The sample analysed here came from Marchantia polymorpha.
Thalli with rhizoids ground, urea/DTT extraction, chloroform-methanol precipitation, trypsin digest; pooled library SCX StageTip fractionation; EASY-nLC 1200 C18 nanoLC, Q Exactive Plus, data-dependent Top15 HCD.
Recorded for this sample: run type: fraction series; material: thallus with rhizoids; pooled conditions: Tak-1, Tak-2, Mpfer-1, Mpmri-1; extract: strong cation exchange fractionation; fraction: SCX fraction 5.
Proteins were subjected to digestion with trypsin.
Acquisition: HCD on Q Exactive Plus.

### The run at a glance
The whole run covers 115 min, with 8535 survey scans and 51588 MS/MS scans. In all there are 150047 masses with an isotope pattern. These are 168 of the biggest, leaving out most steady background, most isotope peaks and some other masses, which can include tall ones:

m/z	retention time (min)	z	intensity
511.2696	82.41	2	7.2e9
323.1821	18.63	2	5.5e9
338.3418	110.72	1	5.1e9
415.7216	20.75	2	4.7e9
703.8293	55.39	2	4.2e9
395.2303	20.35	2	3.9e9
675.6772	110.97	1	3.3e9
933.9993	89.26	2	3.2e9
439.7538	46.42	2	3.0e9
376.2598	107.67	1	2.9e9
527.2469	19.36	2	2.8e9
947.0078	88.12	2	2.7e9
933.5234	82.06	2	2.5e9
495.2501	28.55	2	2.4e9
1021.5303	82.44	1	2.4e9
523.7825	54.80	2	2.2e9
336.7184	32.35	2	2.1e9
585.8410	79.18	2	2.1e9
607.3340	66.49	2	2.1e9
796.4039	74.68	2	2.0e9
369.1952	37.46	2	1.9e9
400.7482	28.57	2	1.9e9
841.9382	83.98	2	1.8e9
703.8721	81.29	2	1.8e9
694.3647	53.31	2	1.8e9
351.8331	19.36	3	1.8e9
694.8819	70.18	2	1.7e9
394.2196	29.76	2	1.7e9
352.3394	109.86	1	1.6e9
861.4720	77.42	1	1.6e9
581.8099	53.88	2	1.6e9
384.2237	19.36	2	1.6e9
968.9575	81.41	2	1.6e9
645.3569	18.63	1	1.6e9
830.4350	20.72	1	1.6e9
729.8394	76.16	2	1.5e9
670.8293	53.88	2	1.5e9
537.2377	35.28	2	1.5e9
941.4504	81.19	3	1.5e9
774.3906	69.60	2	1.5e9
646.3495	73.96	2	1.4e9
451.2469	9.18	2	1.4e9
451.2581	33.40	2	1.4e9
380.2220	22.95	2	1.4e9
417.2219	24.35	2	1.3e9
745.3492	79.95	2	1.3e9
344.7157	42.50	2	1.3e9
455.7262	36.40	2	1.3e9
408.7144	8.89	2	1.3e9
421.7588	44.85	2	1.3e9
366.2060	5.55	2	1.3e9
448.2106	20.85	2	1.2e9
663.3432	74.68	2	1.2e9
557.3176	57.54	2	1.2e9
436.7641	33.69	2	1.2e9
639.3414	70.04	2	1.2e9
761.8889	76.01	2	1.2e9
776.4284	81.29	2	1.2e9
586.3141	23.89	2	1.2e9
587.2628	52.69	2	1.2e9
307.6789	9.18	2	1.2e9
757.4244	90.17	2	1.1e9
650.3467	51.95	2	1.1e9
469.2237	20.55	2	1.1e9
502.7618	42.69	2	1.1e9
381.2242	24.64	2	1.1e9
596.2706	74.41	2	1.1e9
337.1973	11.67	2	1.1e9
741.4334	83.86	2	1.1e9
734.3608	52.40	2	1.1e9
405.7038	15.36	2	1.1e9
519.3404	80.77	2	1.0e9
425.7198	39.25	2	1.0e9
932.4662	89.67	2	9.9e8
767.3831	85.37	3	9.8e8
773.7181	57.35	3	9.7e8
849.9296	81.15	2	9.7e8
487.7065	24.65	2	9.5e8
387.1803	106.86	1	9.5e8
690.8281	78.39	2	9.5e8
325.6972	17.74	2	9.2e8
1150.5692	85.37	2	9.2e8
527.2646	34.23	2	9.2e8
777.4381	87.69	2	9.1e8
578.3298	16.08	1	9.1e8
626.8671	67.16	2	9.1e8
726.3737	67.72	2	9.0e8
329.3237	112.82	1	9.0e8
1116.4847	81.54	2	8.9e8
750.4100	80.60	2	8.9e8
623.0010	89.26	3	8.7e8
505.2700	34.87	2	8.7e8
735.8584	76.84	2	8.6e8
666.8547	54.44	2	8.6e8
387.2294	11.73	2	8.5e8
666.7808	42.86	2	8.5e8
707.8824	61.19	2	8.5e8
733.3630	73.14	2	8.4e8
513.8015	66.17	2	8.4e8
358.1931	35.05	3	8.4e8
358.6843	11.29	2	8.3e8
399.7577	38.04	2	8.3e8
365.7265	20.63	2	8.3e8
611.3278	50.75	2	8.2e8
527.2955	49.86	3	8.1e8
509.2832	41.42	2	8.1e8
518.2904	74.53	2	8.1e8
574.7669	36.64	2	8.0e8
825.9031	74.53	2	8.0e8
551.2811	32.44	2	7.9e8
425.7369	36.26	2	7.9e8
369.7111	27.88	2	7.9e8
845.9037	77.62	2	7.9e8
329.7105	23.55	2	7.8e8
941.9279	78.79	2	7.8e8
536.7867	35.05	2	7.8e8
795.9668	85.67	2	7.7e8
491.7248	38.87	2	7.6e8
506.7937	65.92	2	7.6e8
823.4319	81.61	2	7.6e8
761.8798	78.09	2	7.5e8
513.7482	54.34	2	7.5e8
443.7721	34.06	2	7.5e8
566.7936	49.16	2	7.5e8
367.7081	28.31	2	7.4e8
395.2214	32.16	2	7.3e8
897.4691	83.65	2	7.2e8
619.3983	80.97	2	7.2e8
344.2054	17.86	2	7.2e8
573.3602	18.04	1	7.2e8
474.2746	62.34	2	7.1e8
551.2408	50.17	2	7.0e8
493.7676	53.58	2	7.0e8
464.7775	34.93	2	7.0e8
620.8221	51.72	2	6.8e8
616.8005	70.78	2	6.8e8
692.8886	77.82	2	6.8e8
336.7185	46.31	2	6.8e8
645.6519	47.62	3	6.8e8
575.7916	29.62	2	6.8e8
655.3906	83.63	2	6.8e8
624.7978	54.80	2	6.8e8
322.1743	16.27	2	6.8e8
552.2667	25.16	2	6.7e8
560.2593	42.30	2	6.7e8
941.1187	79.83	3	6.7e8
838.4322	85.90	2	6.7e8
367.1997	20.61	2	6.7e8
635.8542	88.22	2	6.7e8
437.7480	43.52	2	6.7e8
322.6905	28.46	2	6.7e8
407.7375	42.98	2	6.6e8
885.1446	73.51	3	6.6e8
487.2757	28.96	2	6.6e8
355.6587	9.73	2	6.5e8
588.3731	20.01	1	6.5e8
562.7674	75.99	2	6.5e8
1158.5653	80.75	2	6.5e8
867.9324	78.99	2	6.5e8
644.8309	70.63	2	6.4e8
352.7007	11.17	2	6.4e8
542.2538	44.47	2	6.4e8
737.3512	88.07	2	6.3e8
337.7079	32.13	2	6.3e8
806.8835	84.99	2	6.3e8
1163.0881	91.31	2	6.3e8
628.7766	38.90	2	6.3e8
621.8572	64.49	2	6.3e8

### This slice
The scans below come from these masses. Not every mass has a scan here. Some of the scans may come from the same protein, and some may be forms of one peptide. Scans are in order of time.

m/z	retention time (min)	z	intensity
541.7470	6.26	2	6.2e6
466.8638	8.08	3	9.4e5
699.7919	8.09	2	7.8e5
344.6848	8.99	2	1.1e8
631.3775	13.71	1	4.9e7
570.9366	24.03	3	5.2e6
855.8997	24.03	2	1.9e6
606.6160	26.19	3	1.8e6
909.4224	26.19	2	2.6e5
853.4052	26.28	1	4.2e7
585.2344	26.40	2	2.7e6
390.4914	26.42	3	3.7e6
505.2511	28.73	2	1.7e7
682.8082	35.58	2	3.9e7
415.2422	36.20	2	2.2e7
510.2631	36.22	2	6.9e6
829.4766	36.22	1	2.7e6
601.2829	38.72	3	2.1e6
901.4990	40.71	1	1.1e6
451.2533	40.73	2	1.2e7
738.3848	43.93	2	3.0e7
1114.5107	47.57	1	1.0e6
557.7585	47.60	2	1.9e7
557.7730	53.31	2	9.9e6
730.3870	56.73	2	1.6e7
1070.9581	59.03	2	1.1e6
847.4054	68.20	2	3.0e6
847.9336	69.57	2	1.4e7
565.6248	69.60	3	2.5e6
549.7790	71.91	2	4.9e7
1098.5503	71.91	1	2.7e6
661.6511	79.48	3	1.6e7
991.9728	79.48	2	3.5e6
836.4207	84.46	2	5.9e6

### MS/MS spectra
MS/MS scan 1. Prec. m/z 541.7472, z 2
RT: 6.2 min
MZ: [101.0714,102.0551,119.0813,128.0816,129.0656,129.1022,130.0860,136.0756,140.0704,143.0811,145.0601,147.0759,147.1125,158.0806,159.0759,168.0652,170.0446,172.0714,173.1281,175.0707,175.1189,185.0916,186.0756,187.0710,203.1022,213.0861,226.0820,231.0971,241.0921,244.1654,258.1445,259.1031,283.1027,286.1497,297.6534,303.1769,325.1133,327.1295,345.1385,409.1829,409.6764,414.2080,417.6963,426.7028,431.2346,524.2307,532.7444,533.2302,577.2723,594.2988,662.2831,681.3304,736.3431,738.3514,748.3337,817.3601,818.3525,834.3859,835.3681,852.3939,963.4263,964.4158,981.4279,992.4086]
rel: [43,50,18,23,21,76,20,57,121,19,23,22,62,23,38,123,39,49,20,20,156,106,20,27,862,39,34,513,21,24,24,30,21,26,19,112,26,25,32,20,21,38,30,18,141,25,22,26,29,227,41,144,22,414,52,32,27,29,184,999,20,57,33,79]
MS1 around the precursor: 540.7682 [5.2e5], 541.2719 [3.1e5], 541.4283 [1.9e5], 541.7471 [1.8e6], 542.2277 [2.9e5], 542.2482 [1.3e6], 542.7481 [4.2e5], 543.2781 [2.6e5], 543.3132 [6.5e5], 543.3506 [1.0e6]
Candidate: TENGSYQQR, 0.99
Source protein: Uncharacterized protein (Mp_5g17940, A0AAF6BJI3)
Assigned peaks:
852.3939 → y(7)
203.1022 → a(2)
231.0971 → b(2)
738.3514 → y(6)
594.2988 → y(4)
835.3681 → y(7)-NH3
175.1189 → y(1)
681.3304 → y(5)
431.2346 → y(3)
303.1769 → y(2)
964.4158 → y(8)-NH3
136.0756 → immonium Y
102.0551 → immonium E
172.0714 → int NG
101.0714 → immonium Q
213.0861 → b(2)-H2O
414.2080 → y(3)-NH3
981.4279 → y(8)
345.1385 → b(3)
259.1031 → int NGS
417.6963 → y(7)-H2O^2+
834.3859 → y(7)-H2O
577.2723 → y(4)-NH3
286.1497 → y(2)-NH3
533.2302 → parent-NH3^2+
327.1295 → b(3)-H2O
145.0601 → int GS
532.7444 → parent-H2O^2+
241.0921 → int NGS-H2O
963.4263 → y(8)-H2O
297.6534 → y(4)^2+
426.7028 → y(7)^2+

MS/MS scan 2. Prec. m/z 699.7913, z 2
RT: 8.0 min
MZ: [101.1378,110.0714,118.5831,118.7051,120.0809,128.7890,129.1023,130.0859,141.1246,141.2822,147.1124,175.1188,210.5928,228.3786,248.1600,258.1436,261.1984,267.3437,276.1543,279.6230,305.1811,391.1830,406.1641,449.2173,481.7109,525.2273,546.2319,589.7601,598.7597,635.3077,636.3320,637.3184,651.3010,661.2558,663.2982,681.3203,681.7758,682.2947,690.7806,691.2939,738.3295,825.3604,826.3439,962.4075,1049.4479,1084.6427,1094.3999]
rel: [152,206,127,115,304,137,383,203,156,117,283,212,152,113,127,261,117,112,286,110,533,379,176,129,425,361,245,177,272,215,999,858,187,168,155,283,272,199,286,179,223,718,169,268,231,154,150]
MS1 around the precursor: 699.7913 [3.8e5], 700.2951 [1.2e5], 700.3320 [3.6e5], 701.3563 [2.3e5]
Candidate: SDFSHSSSSGN[Deamidated]GTK, 0.98
Source protein: Filament-like plant protein (MARPO_0001s0427, A0A2R6XWI6)
Assigned peaks:
825.3604 → y(9)
305.1811 → y(3)
481.7109 → y(10)^2+
129.1023 → y(1)-H2O
525.2273 → y(11)^2+
120.0809 → immonium F
690.7806 → parent-H2O^2+
147.1124 → y(1)
598.7597 → y(12)^2+
962.4075 → y(10)
1049.4479 → y(11)
738.3295 → y(8)
110.0714 → immonium H
130.0859 → y(1)-NH3
589.7601 → y(12)-H2O^2+
661.2558 → b(6)
1094.3999 → b(11)
248.1600 → y(2)

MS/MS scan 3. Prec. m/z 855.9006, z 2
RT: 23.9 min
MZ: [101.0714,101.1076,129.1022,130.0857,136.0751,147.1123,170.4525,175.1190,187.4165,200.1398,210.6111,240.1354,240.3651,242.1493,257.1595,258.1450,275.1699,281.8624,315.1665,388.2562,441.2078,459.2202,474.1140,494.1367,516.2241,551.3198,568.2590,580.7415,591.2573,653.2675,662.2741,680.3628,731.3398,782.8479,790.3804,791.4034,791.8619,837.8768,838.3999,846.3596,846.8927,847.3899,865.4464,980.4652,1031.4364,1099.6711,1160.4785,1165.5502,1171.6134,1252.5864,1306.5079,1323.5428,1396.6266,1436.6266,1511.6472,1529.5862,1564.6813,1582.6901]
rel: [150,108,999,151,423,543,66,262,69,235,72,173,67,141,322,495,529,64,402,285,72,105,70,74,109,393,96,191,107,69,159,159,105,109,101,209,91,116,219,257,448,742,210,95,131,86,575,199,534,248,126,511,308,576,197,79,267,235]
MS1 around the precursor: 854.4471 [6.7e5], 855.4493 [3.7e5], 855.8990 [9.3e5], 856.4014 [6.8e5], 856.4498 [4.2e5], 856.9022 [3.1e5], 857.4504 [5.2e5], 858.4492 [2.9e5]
Candidate: KADGSSGQDNAEYLQK, 0.99
Source protein: Filament-like plant protein (MARPO_0001s0427, A0A2R6XWI6)
Assigned peaks:
129.1022 → y(1)-H2O
847.3899 → parent-NH3^2+
1436.6266 → b(14)
1160.4785 → b(12)
147.1123 → y(1)
275.1699 → y(2)
1323.5428 → b(13)
258.1450 → y(2)-NH3
846.8927 → parent-H2O^2+
136.0751 → immonium Y
315.1665 → b(3)
551.3198 → y(4)
257.1595 → y(2)-H2O
1396.6266 → y(13)
388.2562 → y(3)
1564.6813 → b(15)
846.3596 → b(9)
1252.5864 → y(11)
1582.6901 → y(15)
200.1398 → b(2)
865.4464 → y(7)
1165.5502 → y(10)
1511.6472 → y(14)
580.7415 → b(12)^2+
662.2741 → b(13)^2+
680.3628 → y(5)
130.0857 → y(1)-NH3
101.0714 → immonium Q
242.1493 → int LQ
1031.4364 → b(11)
1306.5079 → b(13)-NH3
516.2241 → b(11)^2+
782.8479 → b(15)^2+
101.1076 → a(1)
459.2202 → b(5)
731.3398 → b(8)
980.4652 → y(8)
791.8619 → y(15)^2+
441.2078 → b(5)-H2O
653.2675 → b(13)-H2O^2+

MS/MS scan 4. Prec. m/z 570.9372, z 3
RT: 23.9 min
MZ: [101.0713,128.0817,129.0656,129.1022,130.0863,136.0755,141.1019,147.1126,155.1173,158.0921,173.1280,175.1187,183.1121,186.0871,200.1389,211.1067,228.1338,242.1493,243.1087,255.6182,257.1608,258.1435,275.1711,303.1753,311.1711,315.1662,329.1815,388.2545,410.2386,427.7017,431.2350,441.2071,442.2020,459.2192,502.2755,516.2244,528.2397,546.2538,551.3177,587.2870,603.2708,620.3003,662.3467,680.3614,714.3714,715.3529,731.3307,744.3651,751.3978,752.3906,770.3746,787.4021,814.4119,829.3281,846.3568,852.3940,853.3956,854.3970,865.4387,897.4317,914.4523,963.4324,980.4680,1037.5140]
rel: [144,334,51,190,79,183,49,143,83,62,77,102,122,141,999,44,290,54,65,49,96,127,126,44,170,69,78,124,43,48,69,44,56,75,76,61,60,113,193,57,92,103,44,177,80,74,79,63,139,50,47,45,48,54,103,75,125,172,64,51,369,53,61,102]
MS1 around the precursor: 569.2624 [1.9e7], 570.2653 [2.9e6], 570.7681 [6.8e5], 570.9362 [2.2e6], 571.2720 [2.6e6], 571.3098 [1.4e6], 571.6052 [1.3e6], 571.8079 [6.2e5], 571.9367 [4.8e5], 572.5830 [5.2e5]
Same neutral mass as scan 3, in a different charge state and at about the same time. Recurring here: scan 3's b(11)^2+, y(1), y(2), y(3), y(4), y(5), y(7) and y(8).
Candidate: KADGSSGQDNAEYLQK, 0.99
Source protein: Filament-like plant protein (MARPO_0001s0427, A0A2R6XWI6)
Assigned peaks:
200.1389 → b(2)
551.3177 → y(4)
129.1022 → y(1)-H2O
136.0755 → immonium Y
680.3614 → y(5)
101.0713 → immonium Q
147.1126 → y(1)
186.0871 → int GQ
751.3978 → y(6)
258.1435 → y(2)-NH3
275.1711 → y(2)
388.2545 → y(3)
183.1121 → b(2)-NH3
546.2538 → b(6)
846.3568 → b(9)
257.1608 → y(2)-H2O
603.2708 → b(7)
731.3307 → b(8)
130.0863 → y(1)-NH3
459.2192 → b(5)
315.1662 → b(3)
865.4387 → y(7)
158.0921 → int GQ-CO
516.2244 → b(11)^2+
980.4680 → y(8)
528.2397 → b(6)-H2O
242.1493 → int LQ
829.3281 → b(9)-NH3
963.4324 → y(8)-NH3
662.3467 → y(5)-H2O
441.2071 → b(5)-H2O

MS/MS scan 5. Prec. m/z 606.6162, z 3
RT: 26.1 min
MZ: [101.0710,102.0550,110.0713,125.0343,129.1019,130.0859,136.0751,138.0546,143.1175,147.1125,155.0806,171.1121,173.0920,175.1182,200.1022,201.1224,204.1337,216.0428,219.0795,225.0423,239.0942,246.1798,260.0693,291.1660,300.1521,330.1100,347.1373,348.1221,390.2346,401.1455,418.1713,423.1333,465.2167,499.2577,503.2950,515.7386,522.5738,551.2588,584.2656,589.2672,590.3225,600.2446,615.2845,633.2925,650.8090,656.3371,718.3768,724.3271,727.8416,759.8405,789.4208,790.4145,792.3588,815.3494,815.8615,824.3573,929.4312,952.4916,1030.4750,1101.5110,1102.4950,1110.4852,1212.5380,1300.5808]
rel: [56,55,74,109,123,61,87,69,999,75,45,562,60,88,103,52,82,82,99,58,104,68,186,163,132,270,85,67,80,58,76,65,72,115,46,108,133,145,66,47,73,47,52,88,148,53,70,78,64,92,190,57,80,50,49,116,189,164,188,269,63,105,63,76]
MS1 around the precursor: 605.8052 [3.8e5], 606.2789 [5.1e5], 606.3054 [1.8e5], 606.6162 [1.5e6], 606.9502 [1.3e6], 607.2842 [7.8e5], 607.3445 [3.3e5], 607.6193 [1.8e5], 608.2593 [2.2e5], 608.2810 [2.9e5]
Candidate: AVEAM[Oxidation]AQATGSEHEVSGK, 0.99
Source protein: Filament-like plant protein (MARPO_0001s0427, A0A2R6XWI6)
Assigned peaks:
143.1175 → a(2)
171.1121 → b(2)
330.1100 → int EAM[Oxidation]-H2O
1101.5110 → y(11)
929.4312 → y(9)
1030.4750 → y(10)
291.1660 → y(3)
650.8090 → y(13)^2+
551.2588 → y(11)^2+
300.1521 → b(3)
129.1019 → y(1)-H2O
824.3573 → y(16)^2+
515.7386 → y(10)^2+
200.1022 → int AQ
219.0795 → int AM[Oxidation]
759.8405 → y(15)^2+
347.1373 → int M[Oxidation]AQ
204.1337 → y(2)
390.2346 → y(4)
724.3271 → y(14)^2+
418.1713 → int AM[Oxidation]AQ
147.1125 → y(1)
110.0713 → immonium H
465.2167 → y(9)^2+
348.1221 → int EAM[Oxidation]
727.8416 → y(15)-CH4SO^2+
1212.5380 → y(12)-NH3
130.0859 → y(1)-NH3
173.0920 → int AT
101.0710 → immonium Q
102.0550 → immonium E
656.3371 → y(6)
615.2845 → y(12)^2+
815.3494 → y(16)-H2O^2+
815.8615 → y(16)-NH3^2+
589.2672 → b(6)
155.0806 → int AT-H2O

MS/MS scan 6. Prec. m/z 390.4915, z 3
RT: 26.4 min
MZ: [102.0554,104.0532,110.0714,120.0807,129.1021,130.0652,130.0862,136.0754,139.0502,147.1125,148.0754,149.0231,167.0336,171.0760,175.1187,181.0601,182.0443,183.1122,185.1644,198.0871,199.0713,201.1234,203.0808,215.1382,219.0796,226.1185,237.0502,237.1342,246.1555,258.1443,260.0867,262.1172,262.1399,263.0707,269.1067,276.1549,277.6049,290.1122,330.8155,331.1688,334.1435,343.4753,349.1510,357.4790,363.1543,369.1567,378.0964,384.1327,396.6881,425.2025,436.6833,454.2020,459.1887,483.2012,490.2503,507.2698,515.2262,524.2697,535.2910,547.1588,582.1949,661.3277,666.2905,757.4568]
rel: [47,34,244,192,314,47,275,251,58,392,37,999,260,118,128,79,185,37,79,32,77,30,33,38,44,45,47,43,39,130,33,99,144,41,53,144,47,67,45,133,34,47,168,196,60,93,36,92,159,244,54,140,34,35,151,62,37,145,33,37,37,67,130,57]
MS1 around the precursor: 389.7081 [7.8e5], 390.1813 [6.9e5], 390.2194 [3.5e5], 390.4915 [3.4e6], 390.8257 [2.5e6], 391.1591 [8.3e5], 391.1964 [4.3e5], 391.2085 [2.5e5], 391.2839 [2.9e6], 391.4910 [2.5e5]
Candidate: DM[Oxidation]DMHVYDK, 0.99
Source protein: Uncharacterized protein (AXG93_1953s1440, A0A176VQJ9)
Assigned peaks:
147.1125 → y(1)
129.1021 → y(1)-H2O
130.0862 → y(1)-NH3
136.0754 → immonium Y
425.2025 → y(3)
110.0714 → immonium H
396.6881 → y(6)^2+
524.2697 → y(4)
262.1399 → y(2)
454.2020 → y(7)^2+
331.1688 → y(5)^2+
369.1567 → parent-CH4SO^3+
384.1327 → int DMH
199.0713 → b(2)-CH4SO
661.3277 → y(5)
263.0707 → b(2)
515.2262 → int HVYD
582.1949 → b(5)-CH4SO
378.0964 → b(3)
483.2012 → int DMHV
104.0532 → immonium M

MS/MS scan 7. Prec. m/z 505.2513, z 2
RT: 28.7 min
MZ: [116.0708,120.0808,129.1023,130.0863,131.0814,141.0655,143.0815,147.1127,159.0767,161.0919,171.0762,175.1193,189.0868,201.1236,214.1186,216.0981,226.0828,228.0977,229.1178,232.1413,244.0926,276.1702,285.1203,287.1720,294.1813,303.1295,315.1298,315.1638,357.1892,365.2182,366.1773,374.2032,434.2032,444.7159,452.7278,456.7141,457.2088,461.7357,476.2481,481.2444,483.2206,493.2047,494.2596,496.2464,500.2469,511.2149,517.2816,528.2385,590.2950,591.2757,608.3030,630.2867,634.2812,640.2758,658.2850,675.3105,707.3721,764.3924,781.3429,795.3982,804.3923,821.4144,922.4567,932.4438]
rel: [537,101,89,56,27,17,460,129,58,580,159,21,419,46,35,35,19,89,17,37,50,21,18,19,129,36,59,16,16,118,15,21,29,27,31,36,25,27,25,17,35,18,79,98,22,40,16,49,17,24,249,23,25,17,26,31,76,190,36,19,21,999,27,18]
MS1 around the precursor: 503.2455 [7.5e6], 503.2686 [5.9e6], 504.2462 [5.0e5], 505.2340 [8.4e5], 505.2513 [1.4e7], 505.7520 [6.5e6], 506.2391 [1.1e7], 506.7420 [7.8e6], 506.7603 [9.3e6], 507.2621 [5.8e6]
Candidate: STGGVNEAFK, 0.99
Source protein: Uncharacterized protein (Mp_3g24880, A0AAF6B4H5)
Assigned peaks:
821.4144 → y(8)
161.0919 → a(2)
189.0868 → b(2)
608.3030 → y(5)
764.3924 → y(7)
171.0762 → b(2)-H2O
294.1813 → y(2)
147.1127 → y(1)
365.2182 → y(3)
120.0808 → immonium F
496.2464 → parent-H2O^2+
228.0977 → b(3)-H2O
129.1023 → y(1)-H2O
494.2596 → y(4)
707.3721 → y(6)
315.1298 → int NEA
159.0767 → int TG
130.0863 → y(1)-NH3
244.0926 → int NE
303.1295 → b(4)
216.0981 → int TGG
214.1186 → int VN
452.7278 → y(9)-H2O^2+
461.7357 → y(9)^2+
922.4567 → y(9)
131.0814 → int TG-CO
476.2481 → y(4)-H2O
591.2757 → y(5)-NH3
804.3923 → y(8)-NH3
276.1702 → y(2)-H2O
226.0828 → int NE-H2O
285.1203 → b(4)-H2O
141.0655 → int TG-H2O
590.2950 → y(5)-H2O
315.1638 → int TGGV

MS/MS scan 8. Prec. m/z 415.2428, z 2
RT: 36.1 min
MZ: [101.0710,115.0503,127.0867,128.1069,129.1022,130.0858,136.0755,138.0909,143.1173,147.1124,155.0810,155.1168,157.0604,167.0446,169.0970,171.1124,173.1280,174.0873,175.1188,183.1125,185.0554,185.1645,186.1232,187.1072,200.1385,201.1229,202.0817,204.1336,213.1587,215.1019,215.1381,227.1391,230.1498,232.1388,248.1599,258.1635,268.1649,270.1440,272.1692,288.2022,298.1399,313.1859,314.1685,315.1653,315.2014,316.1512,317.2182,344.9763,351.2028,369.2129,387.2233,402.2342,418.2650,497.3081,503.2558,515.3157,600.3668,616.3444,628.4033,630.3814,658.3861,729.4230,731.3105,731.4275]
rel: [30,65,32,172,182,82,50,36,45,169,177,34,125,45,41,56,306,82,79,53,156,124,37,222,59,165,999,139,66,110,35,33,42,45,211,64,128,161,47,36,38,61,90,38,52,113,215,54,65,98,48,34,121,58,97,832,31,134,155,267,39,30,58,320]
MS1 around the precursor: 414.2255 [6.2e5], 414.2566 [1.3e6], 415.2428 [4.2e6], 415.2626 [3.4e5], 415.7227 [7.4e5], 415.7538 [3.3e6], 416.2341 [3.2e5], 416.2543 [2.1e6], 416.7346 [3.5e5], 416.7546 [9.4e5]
Candidate: SNIPGITK, 0.99
Source protein: Uncharacterized protein (AXG93_1953s1440, A0A176VQJ9)
Assigned peaks:
202.0817 → b(2)
515.3157 → y(5)
248.1599 → y(2)
129.1022 → y(1)-H2O
155.0810 → int PG
147.1124 → y(1)
201.1229 → y(4)-NH3^2+
185.0554 → b(2)-NH3
628.4033 → y(6)
268.1649 → int IPG
418.2650 → y(4)
369.2129 → int PGIT
174.0873 → a(2)
130.0858 → y(1)-NH3
258.1635 → y(5)^2+
497.3081 → y(5)-H2O
171.1124 → int GI
143.1173 → int GI-CO
230.1498 → y(2)-H2O
315.1653 → b(3)
298.1399 → b(3)-NH3
215.1381 → int IT
127.0867 → int PG-CO

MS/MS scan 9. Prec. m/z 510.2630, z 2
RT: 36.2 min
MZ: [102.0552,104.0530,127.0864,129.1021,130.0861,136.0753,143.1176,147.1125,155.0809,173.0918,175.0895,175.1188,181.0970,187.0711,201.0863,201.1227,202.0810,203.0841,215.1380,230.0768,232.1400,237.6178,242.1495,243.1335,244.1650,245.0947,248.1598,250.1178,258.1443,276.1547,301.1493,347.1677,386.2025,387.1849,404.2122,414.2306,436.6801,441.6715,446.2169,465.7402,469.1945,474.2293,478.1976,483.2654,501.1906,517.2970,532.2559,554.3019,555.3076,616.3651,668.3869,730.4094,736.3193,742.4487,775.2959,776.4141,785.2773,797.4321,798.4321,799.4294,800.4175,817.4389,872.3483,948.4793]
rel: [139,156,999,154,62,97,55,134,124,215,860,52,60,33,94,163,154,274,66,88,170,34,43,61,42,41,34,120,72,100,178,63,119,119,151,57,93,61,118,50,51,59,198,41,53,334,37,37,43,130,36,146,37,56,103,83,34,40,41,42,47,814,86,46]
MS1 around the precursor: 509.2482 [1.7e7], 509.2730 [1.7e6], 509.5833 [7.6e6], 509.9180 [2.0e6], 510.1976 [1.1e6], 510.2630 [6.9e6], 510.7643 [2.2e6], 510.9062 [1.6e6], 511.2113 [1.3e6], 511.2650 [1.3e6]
Candidate: AMSNVLQEK, 0.99
Source protein: Filament-like plant protein (MARPO_0001s0427, A0A2R6XWI6)
Assigned peaks:
175.0895 → a(2)
817.4389 → y(7)
517.2970 → y(4)
203.0841 → b(2)
301.1493 → int SNV
104.0530 → immonium M
129.1021 → y(1)-H2O
202.0810 → int SN
404.2122 → y(3)
730.4094 → y(6)
102.0552 → immonium E
147.1125 → y(1)
616.3651 → y(5)
386.2025 → y(3)-H2O
387.1849 → y(3)-NH3
276.1547 → y(2)
258.1443 → y(2)-H2O
130.0861 → y(1)-NH3
414.2306 → int SNVL
465.7402 → y(8)-H2O^2+
800.4175 → y(7)-NH3
948.4793 → y(8)
242.1495 → int LQ
799.4294 → y(7)-H2O

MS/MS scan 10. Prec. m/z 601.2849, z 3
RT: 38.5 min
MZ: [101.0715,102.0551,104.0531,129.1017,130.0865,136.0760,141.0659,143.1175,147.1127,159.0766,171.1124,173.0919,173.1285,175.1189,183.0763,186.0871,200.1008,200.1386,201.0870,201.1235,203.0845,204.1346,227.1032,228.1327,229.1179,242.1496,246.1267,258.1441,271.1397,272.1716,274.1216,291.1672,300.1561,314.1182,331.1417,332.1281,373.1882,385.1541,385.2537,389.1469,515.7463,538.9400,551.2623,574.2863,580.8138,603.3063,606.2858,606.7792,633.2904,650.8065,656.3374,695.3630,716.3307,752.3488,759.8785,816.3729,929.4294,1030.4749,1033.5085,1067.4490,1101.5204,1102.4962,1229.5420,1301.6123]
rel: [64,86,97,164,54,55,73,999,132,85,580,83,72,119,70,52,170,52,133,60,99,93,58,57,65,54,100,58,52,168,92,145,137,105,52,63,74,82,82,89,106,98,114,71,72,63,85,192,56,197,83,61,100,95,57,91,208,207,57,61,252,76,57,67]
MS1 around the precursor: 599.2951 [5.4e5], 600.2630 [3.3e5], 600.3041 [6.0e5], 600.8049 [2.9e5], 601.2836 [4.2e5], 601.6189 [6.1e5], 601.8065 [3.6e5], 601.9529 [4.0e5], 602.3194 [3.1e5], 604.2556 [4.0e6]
Compared with scan 5, this peptide measures about 15.99 Da lighter. Shared peaks include scan 5's y(3), y(6), y(9), y(10), y(10)^2+, y(11), y(11)^2+ and y(13)^2+. Shifted by that mass, divided by the ion's charge: scan 5's y(14)^2+ to 716.3307, y(16)^2+ to 816.3729.
Candidate: AVEAMAQATGSEHEVSGK, 0.99
Source protein: Filament-like plant protein (MARPO_0001s0427, A0A2R6XWI6)
Assigned peaks:
143.1175 → a(2)
171.1124 → b(2)
1101.5204 → y(11)
929.4294 → y(9)
1030.4749 → y(10)
650.8065 → y(13)^2+
606.7792 → y(12)-NH3^2+
129.1017 → y(1)-H2O
291.1672 → y(3)
300.1561 → b(3)
201.0870 → int EA
147.1127 → y(1)
551.2623 → y(11)^2+
515.7463 → y(10)^2+
314.1182 → int EAM-H2O
716.3307 → y(14)^2+
203.0845 → int AM
104.0531 → immonium M
204.1346 → y(2)
274.1216 → int AMA
816.3729 → y(16)^2+
102.0551 → immonium E
159.0766 → int TG
606.2858 → y(12)-H2O^2+
656.3374 → y(6)
173.0919 → int AT
141.0659 → int TG-H2O
183.0763 → int EA-H2O
229.1179 → int VE
101.0715 → immonium Q
332.1281 → int EAM
201.1235 → int VE-CO
633.2904 → b(13)-H2O^2+
130.0865 → y(1)-NH3
271.1397 → int AQA
331.1417 → int MAQ

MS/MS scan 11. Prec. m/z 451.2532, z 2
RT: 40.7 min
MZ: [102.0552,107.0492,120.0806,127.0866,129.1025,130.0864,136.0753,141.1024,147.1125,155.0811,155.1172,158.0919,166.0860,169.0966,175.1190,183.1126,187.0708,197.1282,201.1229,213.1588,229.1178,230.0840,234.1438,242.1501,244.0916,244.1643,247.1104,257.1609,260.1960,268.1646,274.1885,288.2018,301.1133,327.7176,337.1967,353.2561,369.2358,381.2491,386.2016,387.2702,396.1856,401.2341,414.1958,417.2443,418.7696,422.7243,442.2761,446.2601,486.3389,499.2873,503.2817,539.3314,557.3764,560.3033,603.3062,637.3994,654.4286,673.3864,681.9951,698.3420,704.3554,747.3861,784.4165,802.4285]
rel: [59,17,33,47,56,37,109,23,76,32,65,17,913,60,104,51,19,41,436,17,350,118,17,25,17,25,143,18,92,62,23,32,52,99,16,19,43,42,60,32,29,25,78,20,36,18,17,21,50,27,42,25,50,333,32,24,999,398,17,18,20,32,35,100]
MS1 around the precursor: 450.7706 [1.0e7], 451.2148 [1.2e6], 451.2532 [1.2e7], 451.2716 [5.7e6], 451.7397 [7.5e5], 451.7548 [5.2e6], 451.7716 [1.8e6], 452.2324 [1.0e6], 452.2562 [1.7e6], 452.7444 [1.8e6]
Candidate: VEIGGGELK, 0.99
Source protein: Uncharacterized protein (AXG93_1953s1440, A0A176VQJ9)
Assigned peaks:
201.1229 → a(2)
673.3864 → y(7)
229.1178 → b(2)
560.3033 → y(6)
802.4285 → y(8)
260.1960 → y(2)
147.1125 → y(1)
102.0552 → immonium E
129.1025 → y(1)-H2O
301.1133 → int GGGE
503.2817 → y(5)
130.0864 → y(1)-NH3
784.4165 → y(8)-H2O
446.2601 → y(4)
244.0916 → int GGE
337.1967 → y(7)^2+
Likely also present: VM[Oxidation]PAVIVR (2+), giving y(1) 175.1190, b(2) 247.1104, y(2) 274.1885, y(3) 387.2702, y(4) 486.3389, y(5) 557.3764, y(6) 654.4286

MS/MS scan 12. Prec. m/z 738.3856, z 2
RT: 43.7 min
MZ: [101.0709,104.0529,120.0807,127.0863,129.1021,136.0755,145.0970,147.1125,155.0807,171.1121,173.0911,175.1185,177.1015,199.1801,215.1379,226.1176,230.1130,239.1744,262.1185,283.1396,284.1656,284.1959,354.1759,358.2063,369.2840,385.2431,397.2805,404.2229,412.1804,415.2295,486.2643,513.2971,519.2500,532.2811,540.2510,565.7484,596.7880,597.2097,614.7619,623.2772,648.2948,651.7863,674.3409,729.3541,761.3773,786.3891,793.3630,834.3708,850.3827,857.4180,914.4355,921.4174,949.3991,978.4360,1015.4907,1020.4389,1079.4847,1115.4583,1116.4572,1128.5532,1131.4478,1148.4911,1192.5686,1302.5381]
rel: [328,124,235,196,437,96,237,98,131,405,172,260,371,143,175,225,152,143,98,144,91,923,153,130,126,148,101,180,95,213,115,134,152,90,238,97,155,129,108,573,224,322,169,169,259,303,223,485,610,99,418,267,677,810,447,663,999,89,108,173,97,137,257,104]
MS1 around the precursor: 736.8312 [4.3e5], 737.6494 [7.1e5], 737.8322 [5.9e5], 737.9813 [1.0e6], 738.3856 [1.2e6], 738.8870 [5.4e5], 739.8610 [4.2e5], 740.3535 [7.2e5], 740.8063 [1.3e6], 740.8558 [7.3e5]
Candidate: VAIITGAGGGM[Oxidation]GSAAAR, 0.99
Source protein: Uncharacterized protein (AXG93_1953s1440, A0A176VQJ9)
Assigned peaks:
1079.4847 → y(13)
284.1959 → b(3)
978.4360 → y(12)
850.3827 → y(10)
1015.4907 → y(13)-CH4SO
914.4355 → y(12)-CH4SO
171.1121 → b(2)
921.4174 → y(11)
175.1185 → y(1)
1192.5686 → y(14)
540.2510 → y(13)^2+
793.3630 → y(9)
596.7880 → y(14)^2+
230.1130 → int TGA
385.2431 → int IITG
369.2840 → a(4)
104.0529 → immonium M
397.2805 → b(4)
857.4180 → y(11)-CH4SO
532.2811 → y(6)

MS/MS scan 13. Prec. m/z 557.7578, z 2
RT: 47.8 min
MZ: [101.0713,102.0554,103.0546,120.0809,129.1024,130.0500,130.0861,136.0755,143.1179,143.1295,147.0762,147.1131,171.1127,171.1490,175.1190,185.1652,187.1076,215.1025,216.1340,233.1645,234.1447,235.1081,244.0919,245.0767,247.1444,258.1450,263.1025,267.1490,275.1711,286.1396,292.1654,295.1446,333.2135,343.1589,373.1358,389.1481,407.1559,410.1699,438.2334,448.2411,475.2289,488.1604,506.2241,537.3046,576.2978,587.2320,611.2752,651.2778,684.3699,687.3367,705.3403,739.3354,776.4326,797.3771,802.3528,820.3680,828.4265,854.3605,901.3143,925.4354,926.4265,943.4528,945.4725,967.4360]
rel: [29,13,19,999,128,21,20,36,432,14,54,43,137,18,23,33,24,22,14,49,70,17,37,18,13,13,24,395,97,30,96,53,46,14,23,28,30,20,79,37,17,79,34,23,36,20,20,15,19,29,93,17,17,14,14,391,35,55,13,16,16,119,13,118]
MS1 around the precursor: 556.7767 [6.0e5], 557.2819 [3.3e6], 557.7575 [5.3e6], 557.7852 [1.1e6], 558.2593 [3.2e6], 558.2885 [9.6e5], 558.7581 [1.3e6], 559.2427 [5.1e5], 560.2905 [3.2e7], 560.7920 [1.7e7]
Candidate: FFDEQDVSK, 0.99
Source protein: Filament-like plant protein (MARPO_0001s0427, A0A2R6XWI6)
Assigned peaks:
120.0809 → immonium F
267.1490 → a(2)
820.3680 → y(7)
129.1024 → y(1)-H2O
967.4360 → y(8)
705.3403 → y(6)
488.1604 → int DEQD
234.1447 → y(2)
295.1446 → b(2)
333.2135 → y(3)
147.1131 → y(1)
244.0919 → int QD
448.2411 → y(4)
576.2978 → y(5)
101.0713 → immonium Q
687.3367 → y(6)-H2O
263.1025 → int FD
187.1076 → int VS
373.1358 → int DEQ
215.1025 → int DV
130.0861 → y(1)-NH3
410.1699 → b(3)
245.0767 → int DE
235.1081 → int FD-CO
343.1589 → int QDV
802.3528 → y(7)-H2O
216.1340 → y(2)-H2O
102.0554 → immonium E

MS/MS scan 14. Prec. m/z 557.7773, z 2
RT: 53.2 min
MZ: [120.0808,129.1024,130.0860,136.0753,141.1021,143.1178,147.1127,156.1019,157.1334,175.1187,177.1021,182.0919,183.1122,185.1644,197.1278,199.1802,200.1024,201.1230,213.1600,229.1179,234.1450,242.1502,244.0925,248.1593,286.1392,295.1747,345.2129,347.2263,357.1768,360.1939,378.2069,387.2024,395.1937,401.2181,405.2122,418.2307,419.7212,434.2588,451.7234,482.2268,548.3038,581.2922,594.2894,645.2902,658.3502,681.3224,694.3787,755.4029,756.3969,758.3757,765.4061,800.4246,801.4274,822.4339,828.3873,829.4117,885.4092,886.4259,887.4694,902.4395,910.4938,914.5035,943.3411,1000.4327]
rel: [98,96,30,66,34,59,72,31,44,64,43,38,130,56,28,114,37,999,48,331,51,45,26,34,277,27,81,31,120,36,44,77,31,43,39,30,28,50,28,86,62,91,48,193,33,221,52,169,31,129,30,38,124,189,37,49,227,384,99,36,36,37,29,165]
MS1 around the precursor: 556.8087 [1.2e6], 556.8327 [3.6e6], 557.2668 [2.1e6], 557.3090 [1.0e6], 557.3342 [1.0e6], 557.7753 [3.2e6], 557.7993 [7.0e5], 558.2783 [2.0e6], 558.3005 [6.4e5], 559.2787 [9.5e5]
Candidate: DIGAIYSM[Oxidation]TK, 0.99
Source protein: Uncharacterized protein (AXG93_1953s1440, A0A176VQJ9)
Assigned peaks:
201.1230 → a(2)
886.4259 → y(8)
229.1179 → b(2)
286.1392 → b(3)
645.2902 → y(5)
822.4339 → y(8)-CH4SO
758.3757 → y(6)
357.1768 → b(4)
129.1024 → y(1)-H2O
581.2922 → y(5)-CH4SO
482.2268 → y(4)
147.1127 → y(1)
136.0753 → immonium Y
694.3787 → y(6)-CH4SO
829.4117 → y(7)
242.1502 → int IGA
405.2122 → int GAIY
248.1593 → y(2)
395.1937 → y(3)
418.2307 → y(4)-CH4SO
130.0860 → y(1)-NH3

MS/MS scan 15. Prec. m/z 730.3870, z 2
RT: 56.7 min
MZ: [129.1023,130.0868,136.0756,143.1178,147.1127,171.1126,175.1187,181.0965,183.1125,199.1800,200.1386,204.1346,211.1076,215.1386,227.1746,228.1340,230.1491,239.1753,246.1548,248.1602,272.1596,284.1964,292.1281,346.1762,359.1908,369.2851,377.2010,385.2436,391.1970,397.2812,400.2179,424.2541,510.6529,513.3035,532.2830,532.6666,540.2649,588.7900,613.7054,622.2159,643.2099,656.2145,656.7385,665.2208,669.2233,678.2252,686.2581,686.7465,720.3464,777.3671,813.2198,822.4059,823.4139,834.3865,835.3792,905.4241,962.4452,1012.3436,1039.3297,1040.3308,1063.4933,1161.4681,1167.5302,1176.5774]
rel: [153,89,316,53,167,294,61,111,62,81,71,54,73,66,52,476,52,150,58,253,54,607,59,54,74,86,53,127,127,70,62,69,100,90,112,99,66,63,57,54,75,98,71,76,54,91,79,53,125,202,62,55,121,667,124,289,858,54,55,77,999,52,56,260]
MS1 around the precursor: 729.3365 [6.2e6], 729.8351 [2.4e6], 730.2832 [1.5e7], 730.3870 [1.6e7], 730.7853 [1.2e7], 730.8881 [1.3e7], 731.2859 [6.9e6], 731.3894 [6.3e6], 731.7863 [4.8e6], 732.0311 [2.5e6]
Compared with scan 12, this peptide measures about 16.00 Da lighter. Recurring here: scan 12's b(2), b(3), b(4), y(1) and y(6). Shifted by that mass: that scan's y(9) to 777.3671, y(10) to 834.3865, y(11) to 905.4241, y(12) to 962.4452, y(13) to 1063.4933.
Candidate: VAIITGAGGGMGSAAAR, 0.99
Source protein: Uncharacterized protein (AXG93_1953s1440, A0A176VQJ9)
Assigned peaks:
1063.4933 → y(13)
962.4452 → y(12)
834.3865 → y(10)
284.1964 → b(3)
171.1126 → b(2)
905.4241 → y(11)
1176.5774 → y(14)
777.3671 → y(9)
385.2436 → int IITG
720.3464 → y(8)
532.2830 → y(6)
369.2851 → a(4)
199.1800 → int II-CO
397.2812 → b(4)
215.1386 → int IT
588.7900 → y(14)^2+
175.1187 → y(1)
246.1548 → y(2)
272.1596 → int ITG
143.1178 → a(2)
227.1746 → int II

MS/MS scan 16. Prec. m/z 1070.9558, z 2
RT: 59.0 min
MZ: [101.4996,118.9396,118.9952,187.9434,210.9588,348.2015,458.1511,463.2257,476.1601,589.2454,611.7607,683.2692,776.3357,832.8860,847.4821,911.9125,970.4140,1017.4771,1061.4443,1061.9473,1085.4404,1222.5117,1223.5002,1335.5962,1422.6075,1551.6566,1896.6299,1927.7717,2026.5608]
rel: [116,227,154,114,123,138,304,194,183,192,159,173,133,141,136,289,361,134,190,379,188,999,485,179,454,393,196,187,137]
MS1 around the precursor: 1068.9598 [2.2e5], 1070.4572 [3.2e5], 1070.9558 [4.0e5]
Candidate: DSDSALESIHDSYQESSNR picked at isotope +1, 0.99
Source protein: Filament-like plant protein (MARPO_0001s0427, A0A2R6XWI6)
Assigned peaks:
1222.5117 → y(10)
1422.6075 → y(12)
1551.6566 → y(13)
1061.9473 → parent-NH3^2+
970.4140 → y(8)
458.1511 → b(5)-H2O
911.9125 → y(16)^2+
463.2257 → y(4)
589.2454 → b(6)
1061.4443 → parent-H2O^2+
1085.4404 → y(9)
476.1601 → b(5)
1335.5962 → y(11)
611.7607 → y(10)^2+
832.8860 → y(14)^2+
776.3357 → y(13)^2+

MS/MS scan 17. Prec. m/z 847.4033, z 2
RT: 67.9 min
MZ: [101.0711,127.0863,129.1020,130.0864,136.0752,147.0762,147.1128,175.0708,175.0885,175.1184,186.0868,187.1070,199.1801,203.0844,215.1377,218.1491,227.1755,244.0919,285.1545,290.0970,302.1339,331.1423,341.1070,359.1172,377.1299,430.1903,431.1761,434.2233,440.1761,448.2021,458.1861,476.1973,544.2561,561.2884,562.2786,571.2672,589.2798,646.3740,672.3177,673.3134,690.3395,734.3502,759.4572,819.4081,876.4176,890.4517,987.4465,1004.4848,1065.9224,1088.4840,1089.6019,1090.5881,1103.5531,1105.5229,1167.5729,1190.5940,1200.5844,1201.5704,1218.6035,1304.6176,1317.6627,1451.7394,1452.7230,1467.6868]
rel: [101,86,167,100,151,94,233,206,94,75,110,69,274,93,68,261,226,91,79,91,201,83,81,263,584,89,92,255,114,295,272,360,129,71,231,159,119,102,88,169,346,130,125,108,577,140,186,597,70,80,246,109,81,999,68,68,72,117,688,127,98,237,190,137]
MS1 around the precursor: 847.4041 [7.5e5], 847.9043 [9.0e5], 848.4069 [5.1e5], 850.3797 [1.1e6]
Candidate: SSSDVLTQWQQSEAK, 0.99
Source protein: Filament-like plant protein (MARPO_0001s0427, A0A2R6XWI6)
Assigned peaks:
1105.5229 → y(9)
1218.6035 → y(10)
377.1299 → b(4)
876.4176 → y(7)
476.1973 → b(5)
448.2021 → a(5)
458.1861 → b(5)-H2O
359.1172 → b(4)-H2O
218.1491 → y(2)
434.2233 → y(4)
147.1128 → y(1)
562.2786 → y(5)
175.0708 → b(2)
302.1339 → int SDV
987.4465 → b(9)-NH3
673.3134 → y(6)-NH3
129.1020 → y(1)-H2O
571.2672 → b(6)-H2O
544.2561 → y(9)-H2O^2+
589.2798 → b(6)
1201.5704 → y(10)-NH3
101.0711 → immonium Q
130.0864 → y(1)-NH3
1317.6627 → y(11)
147.0762 → a(2)
244.0919 → b(3)-H2O
290.0970 → int SSD
672.3177 → b(7)-H2O
1088.4840 → y(9)-NH3
1200.5844 → y(10)-H2O
561.2884 → a(6)
215.1377 → int LT

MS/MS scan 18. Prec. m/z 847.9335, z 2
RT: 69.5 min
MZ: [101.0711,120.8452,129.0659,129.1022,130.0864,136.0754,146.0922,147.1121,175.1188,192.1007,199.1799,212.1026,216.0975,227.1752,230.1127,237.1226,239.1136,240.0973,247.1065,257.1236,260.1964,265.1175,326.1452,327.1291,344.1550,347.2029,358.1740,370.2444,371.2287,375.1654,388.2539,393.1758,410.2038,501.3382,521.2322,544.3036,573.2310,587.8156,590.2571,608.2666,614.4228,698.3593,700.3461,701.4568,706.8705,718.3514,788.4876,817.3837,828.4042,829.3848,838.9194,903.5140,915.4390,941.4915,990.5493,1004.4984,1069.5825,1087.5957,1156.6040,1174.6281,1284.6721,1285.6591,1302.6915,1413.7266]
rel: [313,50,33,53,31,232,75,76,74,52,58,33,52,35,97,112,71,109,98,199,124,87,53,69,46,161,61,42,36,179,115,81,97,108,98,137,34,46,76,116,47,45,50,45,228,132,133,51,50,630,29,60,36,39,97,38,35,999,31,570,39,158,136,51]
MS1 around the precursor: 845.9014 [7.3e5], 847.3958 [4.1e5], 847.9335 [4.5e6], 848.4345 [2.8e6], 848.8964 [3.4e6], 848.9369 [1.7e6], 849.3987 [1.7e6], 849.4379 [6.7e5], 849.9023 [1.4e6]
Candidate: YTQQSPSDSSLLQLK, 0.99
Source protein: Uncharacterized protein (AXG93_1953s1440, A0A176VQJ9)
Assigned peaks:
1087.5957 → y(10)
1174.6281 → y(11)
101.0711 → immonium Q
136.0754 → immonium Y
706.8705 → y(13)-H2O^2+
257.1236 → int QQ
375.1654 → b(3)-H2O
1285.6591 → y(12)-NH3
544.3036 → y(10)^2+
1302.6915 → y(12)
788.4876 → y(7)
260.1964 → y(2)
608.2666 → b(5)
388.2539 → y(3)
237.1226 → a(2)
501.3382 → y(4)
521.2322 → b(4)
247.1065 → b(2)-H2O
230.1127 → int TQ
990.5493 → y(9)
265.1175 → b(2)
393.1758 → b(3)
590.2571 → b(5)-H2O
147.1121 → y(1)
358.1740 → int TQQ
903.5140 → y(8)
199.1799 → int LL-CO
129.1022 → y(1)-H2O
326.1452 → int QQS-H2O
216.0975 → int QS
1413.7266 → y(13)-NH3
614.4228 → y(5)
344.1550 → int QQS
587.8156 → y(11)^2+
701.4568 → y(6)
370.2444 → y(3)-H2O
1284.6721 → y(12)-H2O
371.2287 → y(3)-NH3
1069.5825 → y(10)-H2O
227.1752 → int LL
212.1026 → int TQ-H2O
130.0864 → y(1)-NH3
838.9194 → parent-H2O^2+

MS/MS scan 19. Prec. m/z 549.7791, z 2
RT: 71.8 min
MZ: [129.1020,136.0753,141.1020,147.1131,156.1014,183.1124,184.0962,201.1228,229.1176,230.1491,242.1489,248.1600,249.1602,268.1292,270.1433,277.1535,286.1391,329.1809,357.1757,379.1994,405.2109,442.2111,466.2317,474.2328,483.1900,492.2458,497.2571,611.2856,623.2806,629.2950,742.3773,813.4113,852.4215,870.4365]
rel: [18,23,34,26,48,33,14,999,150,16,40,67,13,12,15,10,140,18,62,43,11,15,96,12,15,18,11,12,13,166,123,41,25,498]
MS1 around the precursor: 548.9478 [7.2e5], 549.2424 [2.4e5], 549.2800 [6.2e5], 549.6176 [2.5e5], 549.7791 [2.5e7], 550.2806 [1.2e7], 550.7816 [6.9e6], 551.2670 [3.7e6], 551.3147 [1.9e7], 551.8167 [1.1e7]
Relative to scan 14, this peptide measures about 16.00 Da lighter. The peaks in common include that scan's b(2), b(3), b(4), y(1) and y(2). Shifted by that mass: scan 14's y(3) to 379.1994, y(4) to 466.2317, y(5) to 629.2950, y(6) to 742.3773, y(7) to 813.4113.
Candidate: DIGAIYSMTK, 0.99
Source protein: Uncharacterized protein (AXG93_1953s1440, A0A176VQJ9)
Assigned peaks:
201.1228 → a(2)
870.4365 → y(8)
629.2950 → y(5)
229.1176 → b(2)
286.1391 → b(3)
742.3773 → y(6)
466.2317 → y(4)
248.1600 → y(2)
357.1757 → b(4)
379.1994 → y(3)
813.4113 → y(7)
242.1489 → int IGA
147.1131 → y(1)
852.4215 → y(8)-H2O
136.0753 → immonium Y
329.1809 → a(4)
129.1020 → y(1)-H2O
230.1491 → y(2)-H2O
483.1900 → int YSMT
249.1602 → int IY-CO
611.2856 → y(5)-H2O
268.1292 → b(3)-H2O
405.2109 → int GAIY
277.1535 → int IY

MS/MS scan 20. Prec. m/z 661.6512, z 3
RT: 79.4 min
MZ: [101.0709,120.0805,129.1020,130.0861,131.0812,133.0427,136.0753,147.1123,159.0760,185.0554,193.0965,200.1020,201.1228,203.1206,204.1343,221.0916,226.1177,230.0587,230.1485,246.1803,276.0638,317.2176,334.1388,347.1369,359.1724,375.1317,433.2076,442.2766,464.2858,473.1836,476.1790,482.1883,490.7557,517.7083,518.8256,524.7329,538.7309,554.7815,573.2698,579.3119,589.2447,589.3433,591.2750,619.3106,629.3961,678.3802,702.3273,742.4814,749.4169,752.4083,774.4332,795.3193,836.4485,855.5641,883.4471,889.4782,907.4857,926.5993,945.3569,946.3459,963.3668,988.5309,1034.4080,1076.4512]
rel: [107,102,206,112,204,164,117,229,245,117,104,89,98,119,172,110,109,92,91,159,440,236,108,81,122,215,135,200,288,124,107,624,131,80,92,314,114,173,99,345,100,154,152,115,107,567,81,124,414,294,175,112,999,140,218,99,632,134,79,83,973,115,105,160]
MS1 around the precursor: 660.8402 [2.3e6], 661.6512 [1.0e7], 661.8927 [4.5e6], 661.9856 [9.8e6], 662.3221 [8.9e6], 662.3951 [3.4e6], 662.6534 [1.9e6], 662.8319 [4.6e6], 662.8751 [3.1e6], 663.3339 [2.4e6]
Candidate: C[Carbamidomethyl]DVTKEDDIASAVDFAVK, 0.99
Source protein: Uncharacterized protein (AXG93_1953s1440, A0A176VQJ9)
Assigned peaks:
836.4485 → y(8)
963.3668 → b(8)
907.4857 → y(9)
482.1883 → b(8)^2+
678.3802 → y(6)
276.0638 → b(2)
749.4169 → y(7)
579.3119 → y(5)
464.2858 → y(4)
159.0760 → int AS
317.2176 → y(3)
147.1123 → y(1)
375.1317 → b(3)
129.1020 → y(1)-H2O
131.0812 → int AS-CO
133.0427 → a(1)
1076.4512 → b(9)
246.1803 → y(2)
433.2076 → int AVDF
473.1836 → b(8)-H2O^2+
538.7309 → b(9)^2+
130.0861 → y(1)-NH3
334.1388 → int DFA
476.1790 → b(4)
120.0805 → immonium F
889.4782 → y(9)-H2O
201.1228 → int VT
230.1485 → int TK
946.3459 → b(8)-NH3
347.1369 → a(3)
945.3569 → b(8)-H2O

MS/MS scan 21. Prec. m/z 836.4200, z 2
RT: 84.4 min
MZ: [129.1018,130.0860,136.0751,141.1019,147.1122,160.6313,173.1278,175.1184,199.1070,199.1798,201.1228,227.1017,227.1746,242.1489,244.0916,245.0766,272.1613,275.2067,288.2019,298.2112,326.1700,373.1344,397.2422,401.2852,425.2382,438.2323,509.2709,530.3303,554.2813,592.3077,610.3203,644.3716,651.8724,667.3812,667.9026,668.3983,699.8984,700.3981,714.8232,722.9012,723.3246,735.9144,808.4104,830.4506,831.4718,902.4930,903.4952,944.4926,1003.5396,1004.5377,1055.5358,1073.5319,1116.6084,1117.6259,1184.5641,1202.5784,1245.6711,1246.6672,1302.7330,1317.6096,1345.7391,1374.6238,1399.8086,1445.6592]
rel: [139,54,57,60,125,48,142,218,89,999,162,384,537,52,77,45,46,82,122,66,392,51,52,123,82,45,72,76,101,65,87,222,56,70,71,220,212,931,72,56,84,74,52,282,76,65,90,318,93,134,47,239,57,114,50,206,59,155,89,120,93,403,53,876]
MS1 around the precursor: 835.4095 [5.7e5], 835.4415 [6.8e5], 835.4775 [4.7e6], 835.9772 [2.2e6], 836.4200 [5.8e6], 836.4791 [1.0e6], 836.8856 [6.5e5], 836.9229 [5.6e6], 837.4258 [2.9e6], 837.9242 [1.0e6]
Candidate: LIAGDEENWNELLR, 0.99
Source protein: Uncharacterized protein (Mp_5g17940, A0AAF6BJI3)
Assigned peaks:
199.1798 → a(2)
1445.6592 → y(12)
227.1746 → b(2)
1374.6238 → y(11)
944.4926 → y(7)
830.4506 → y(6)
1073.5319 → y(8)
644.3716 → y(5)
175.1184 → y(1)
1202.5784 → y(9)
401.2852 → y(3)
288.2019 → y(2)
1317.6096 → y(10)
244.0916 → int EN
530.3303 → y(4)
714.8232 → y(12)-NH3^2+
298.2112 → b(3)
242.1489 → int IAG
373.1344 → int EEN
1184.5641 → y(9)-H2O
245.0766 → int DE

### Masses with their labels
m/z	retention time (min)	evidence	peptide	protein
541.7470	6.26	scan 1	TENGSYQQR	Uncharacterized protein (A0AAF6BJI3)
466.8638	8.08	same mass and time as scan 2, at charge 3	SDFSHSSSSGN[Deamidated]GTK	Filament-like plant protein (A0A2R6XWI6)
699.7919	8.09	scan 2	SDFSHSSSSGN[Deamidated]GTK	Filament-like plant protein (A0A2R6XWI6)
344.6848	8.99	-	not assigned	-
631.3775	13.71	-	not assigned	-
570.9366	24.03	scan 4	KADGSSGQDNAEYLQK	Filament-like plant protein (A0A2R6XWI6)
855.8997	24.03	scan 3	KADGSSGQDNAEYLQK	Filament-like plant protein (A0A2R6XWI6)
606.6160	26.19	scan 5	AVEAM[Oxidation]AQATGSEHEVSGK	Filament-like plant protein (A0A2R6XWI6)
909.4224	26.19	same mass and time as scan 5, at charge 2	AVEAM[Oxidation]AQATGSEHEVSGK	Filament-like plant protein (A0A2R6XWI6)
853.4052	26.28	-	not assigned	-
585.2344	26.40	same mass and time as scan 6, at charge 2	DM[Oxidation]DMHVYDK	Uncharacterized protein (A0A176VQJ9)
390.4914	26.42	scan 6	DM[Oxidation]DMHVYDK	Uncharacterized protein (A0A176VQJ9)
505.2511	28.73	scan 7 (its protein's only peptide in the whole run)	STGGVNEAFK	Uncharacterized protein (A0AAF6B4H5) (rests on one peptide)
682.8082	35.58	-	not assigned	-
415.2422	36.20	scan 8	SNIPGITK	Uncharacterized protein (A0A176VQJ9)
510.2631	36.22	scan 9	AMSNVLQEK	Filament-like plant protein (A0A2R6XWI6)
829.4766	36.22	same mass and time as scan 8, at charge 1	SNIPGITK	Uncharacterized protein (A0A176VQJ9)
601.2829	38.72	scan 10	AVEAMAQATGSEHEVSGK	Filament-like plant protein (A0A2R6XWI6)
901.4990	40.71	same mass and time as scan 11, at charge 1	VEIGGGELK	Uncharacterized protein (A0A176VQJ9)
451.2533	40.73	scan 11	VEIGGGELK	Uncharacterized protein (A0A176VQJ9)
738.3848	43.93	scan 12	VAIITGAGGGM[Oxidation]GSAAAR	Uncharacterized protein (A0A176VQJ9)
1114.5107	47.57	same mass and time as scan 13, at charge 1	FFDEQDVSK	Filament-like plant protein (A0A2R6XWI6)
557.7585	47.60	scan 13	FFDEQDVSK	Filament-like plant protein (A0A2R6XWI6)
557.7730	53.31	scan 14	DIGAIYSM[Oxidation]TK	Uncharacterized protein (A0A176VQJ9)
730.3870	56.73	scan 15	VAIITGAGGGMGSAAAR	Uncharacterized protein (A0A176VQJ9)
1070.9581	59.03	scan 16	DSDSALESIHDSYQESSNR picked at isotope +1	Filament-like plant protein (A0A2R6XWI6)
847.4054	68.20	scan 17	SSSDVLTQWQQSEAK	Filament-like plant protein (A0A2R6XWI6)
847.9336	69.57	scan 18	YTQQSPSDSSLLQLK	Uncharacterized protein (A0A176VQJ9)
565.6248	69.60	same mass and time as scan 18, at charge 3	YTQQSPSDSSLLQLK	Uncharacterized protein (A0A176VQJ9)
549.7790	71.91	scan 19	DIGAIYSMTK	Uncharacterized protein (A0A176VQJ9)
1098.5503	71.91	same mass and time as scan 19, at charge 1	DIGAIYSMTK	Uncharacterized protein (A0A176VQJ9)
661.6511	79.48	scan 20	C[Carbamidomethyl]DVTKEDDIASAVDFAVK	Uncharacterized protein (A0A176VQJ9)
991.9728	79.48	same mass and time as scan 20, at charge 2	C[Carbamidomethyl]DVTKEDDIASAVDFAVK	Uncharacterized protein (A0A176VQJ9)
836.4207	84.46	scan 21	LIAGDEENWNELLR	Uncharacterized protein (A0AAF6BJI3)

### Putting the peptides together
- Scans 1 and 21: 2 peptides of Uncharacterized protein (Mp_5g17940, A0AAF6BJI3). These scans cover residues 328-341 and 371-379 of its 404 residues.
- Scans 2, 3, 4, 5, 9, 10, 13, 16 and 17: 7 peptides of Filament-like plant protein (MARPO_0001s0427, A0A2R6XWI6). These scans cover residues 38-46, 54-68, 202-210, 340-358, 502-517, 671-688 and 1164-1177 of its 1203 residues.
- Scans 6, 8, 11, 12, 14, 15, 18, 19 and 20: 7 peptides of Uncharacterized protein (AXG93_1953s1440, A0A176VQJ9). These scans cover residues 27-41, 47-63, 98-115, 133-150 and 192-209 of its 308 residues.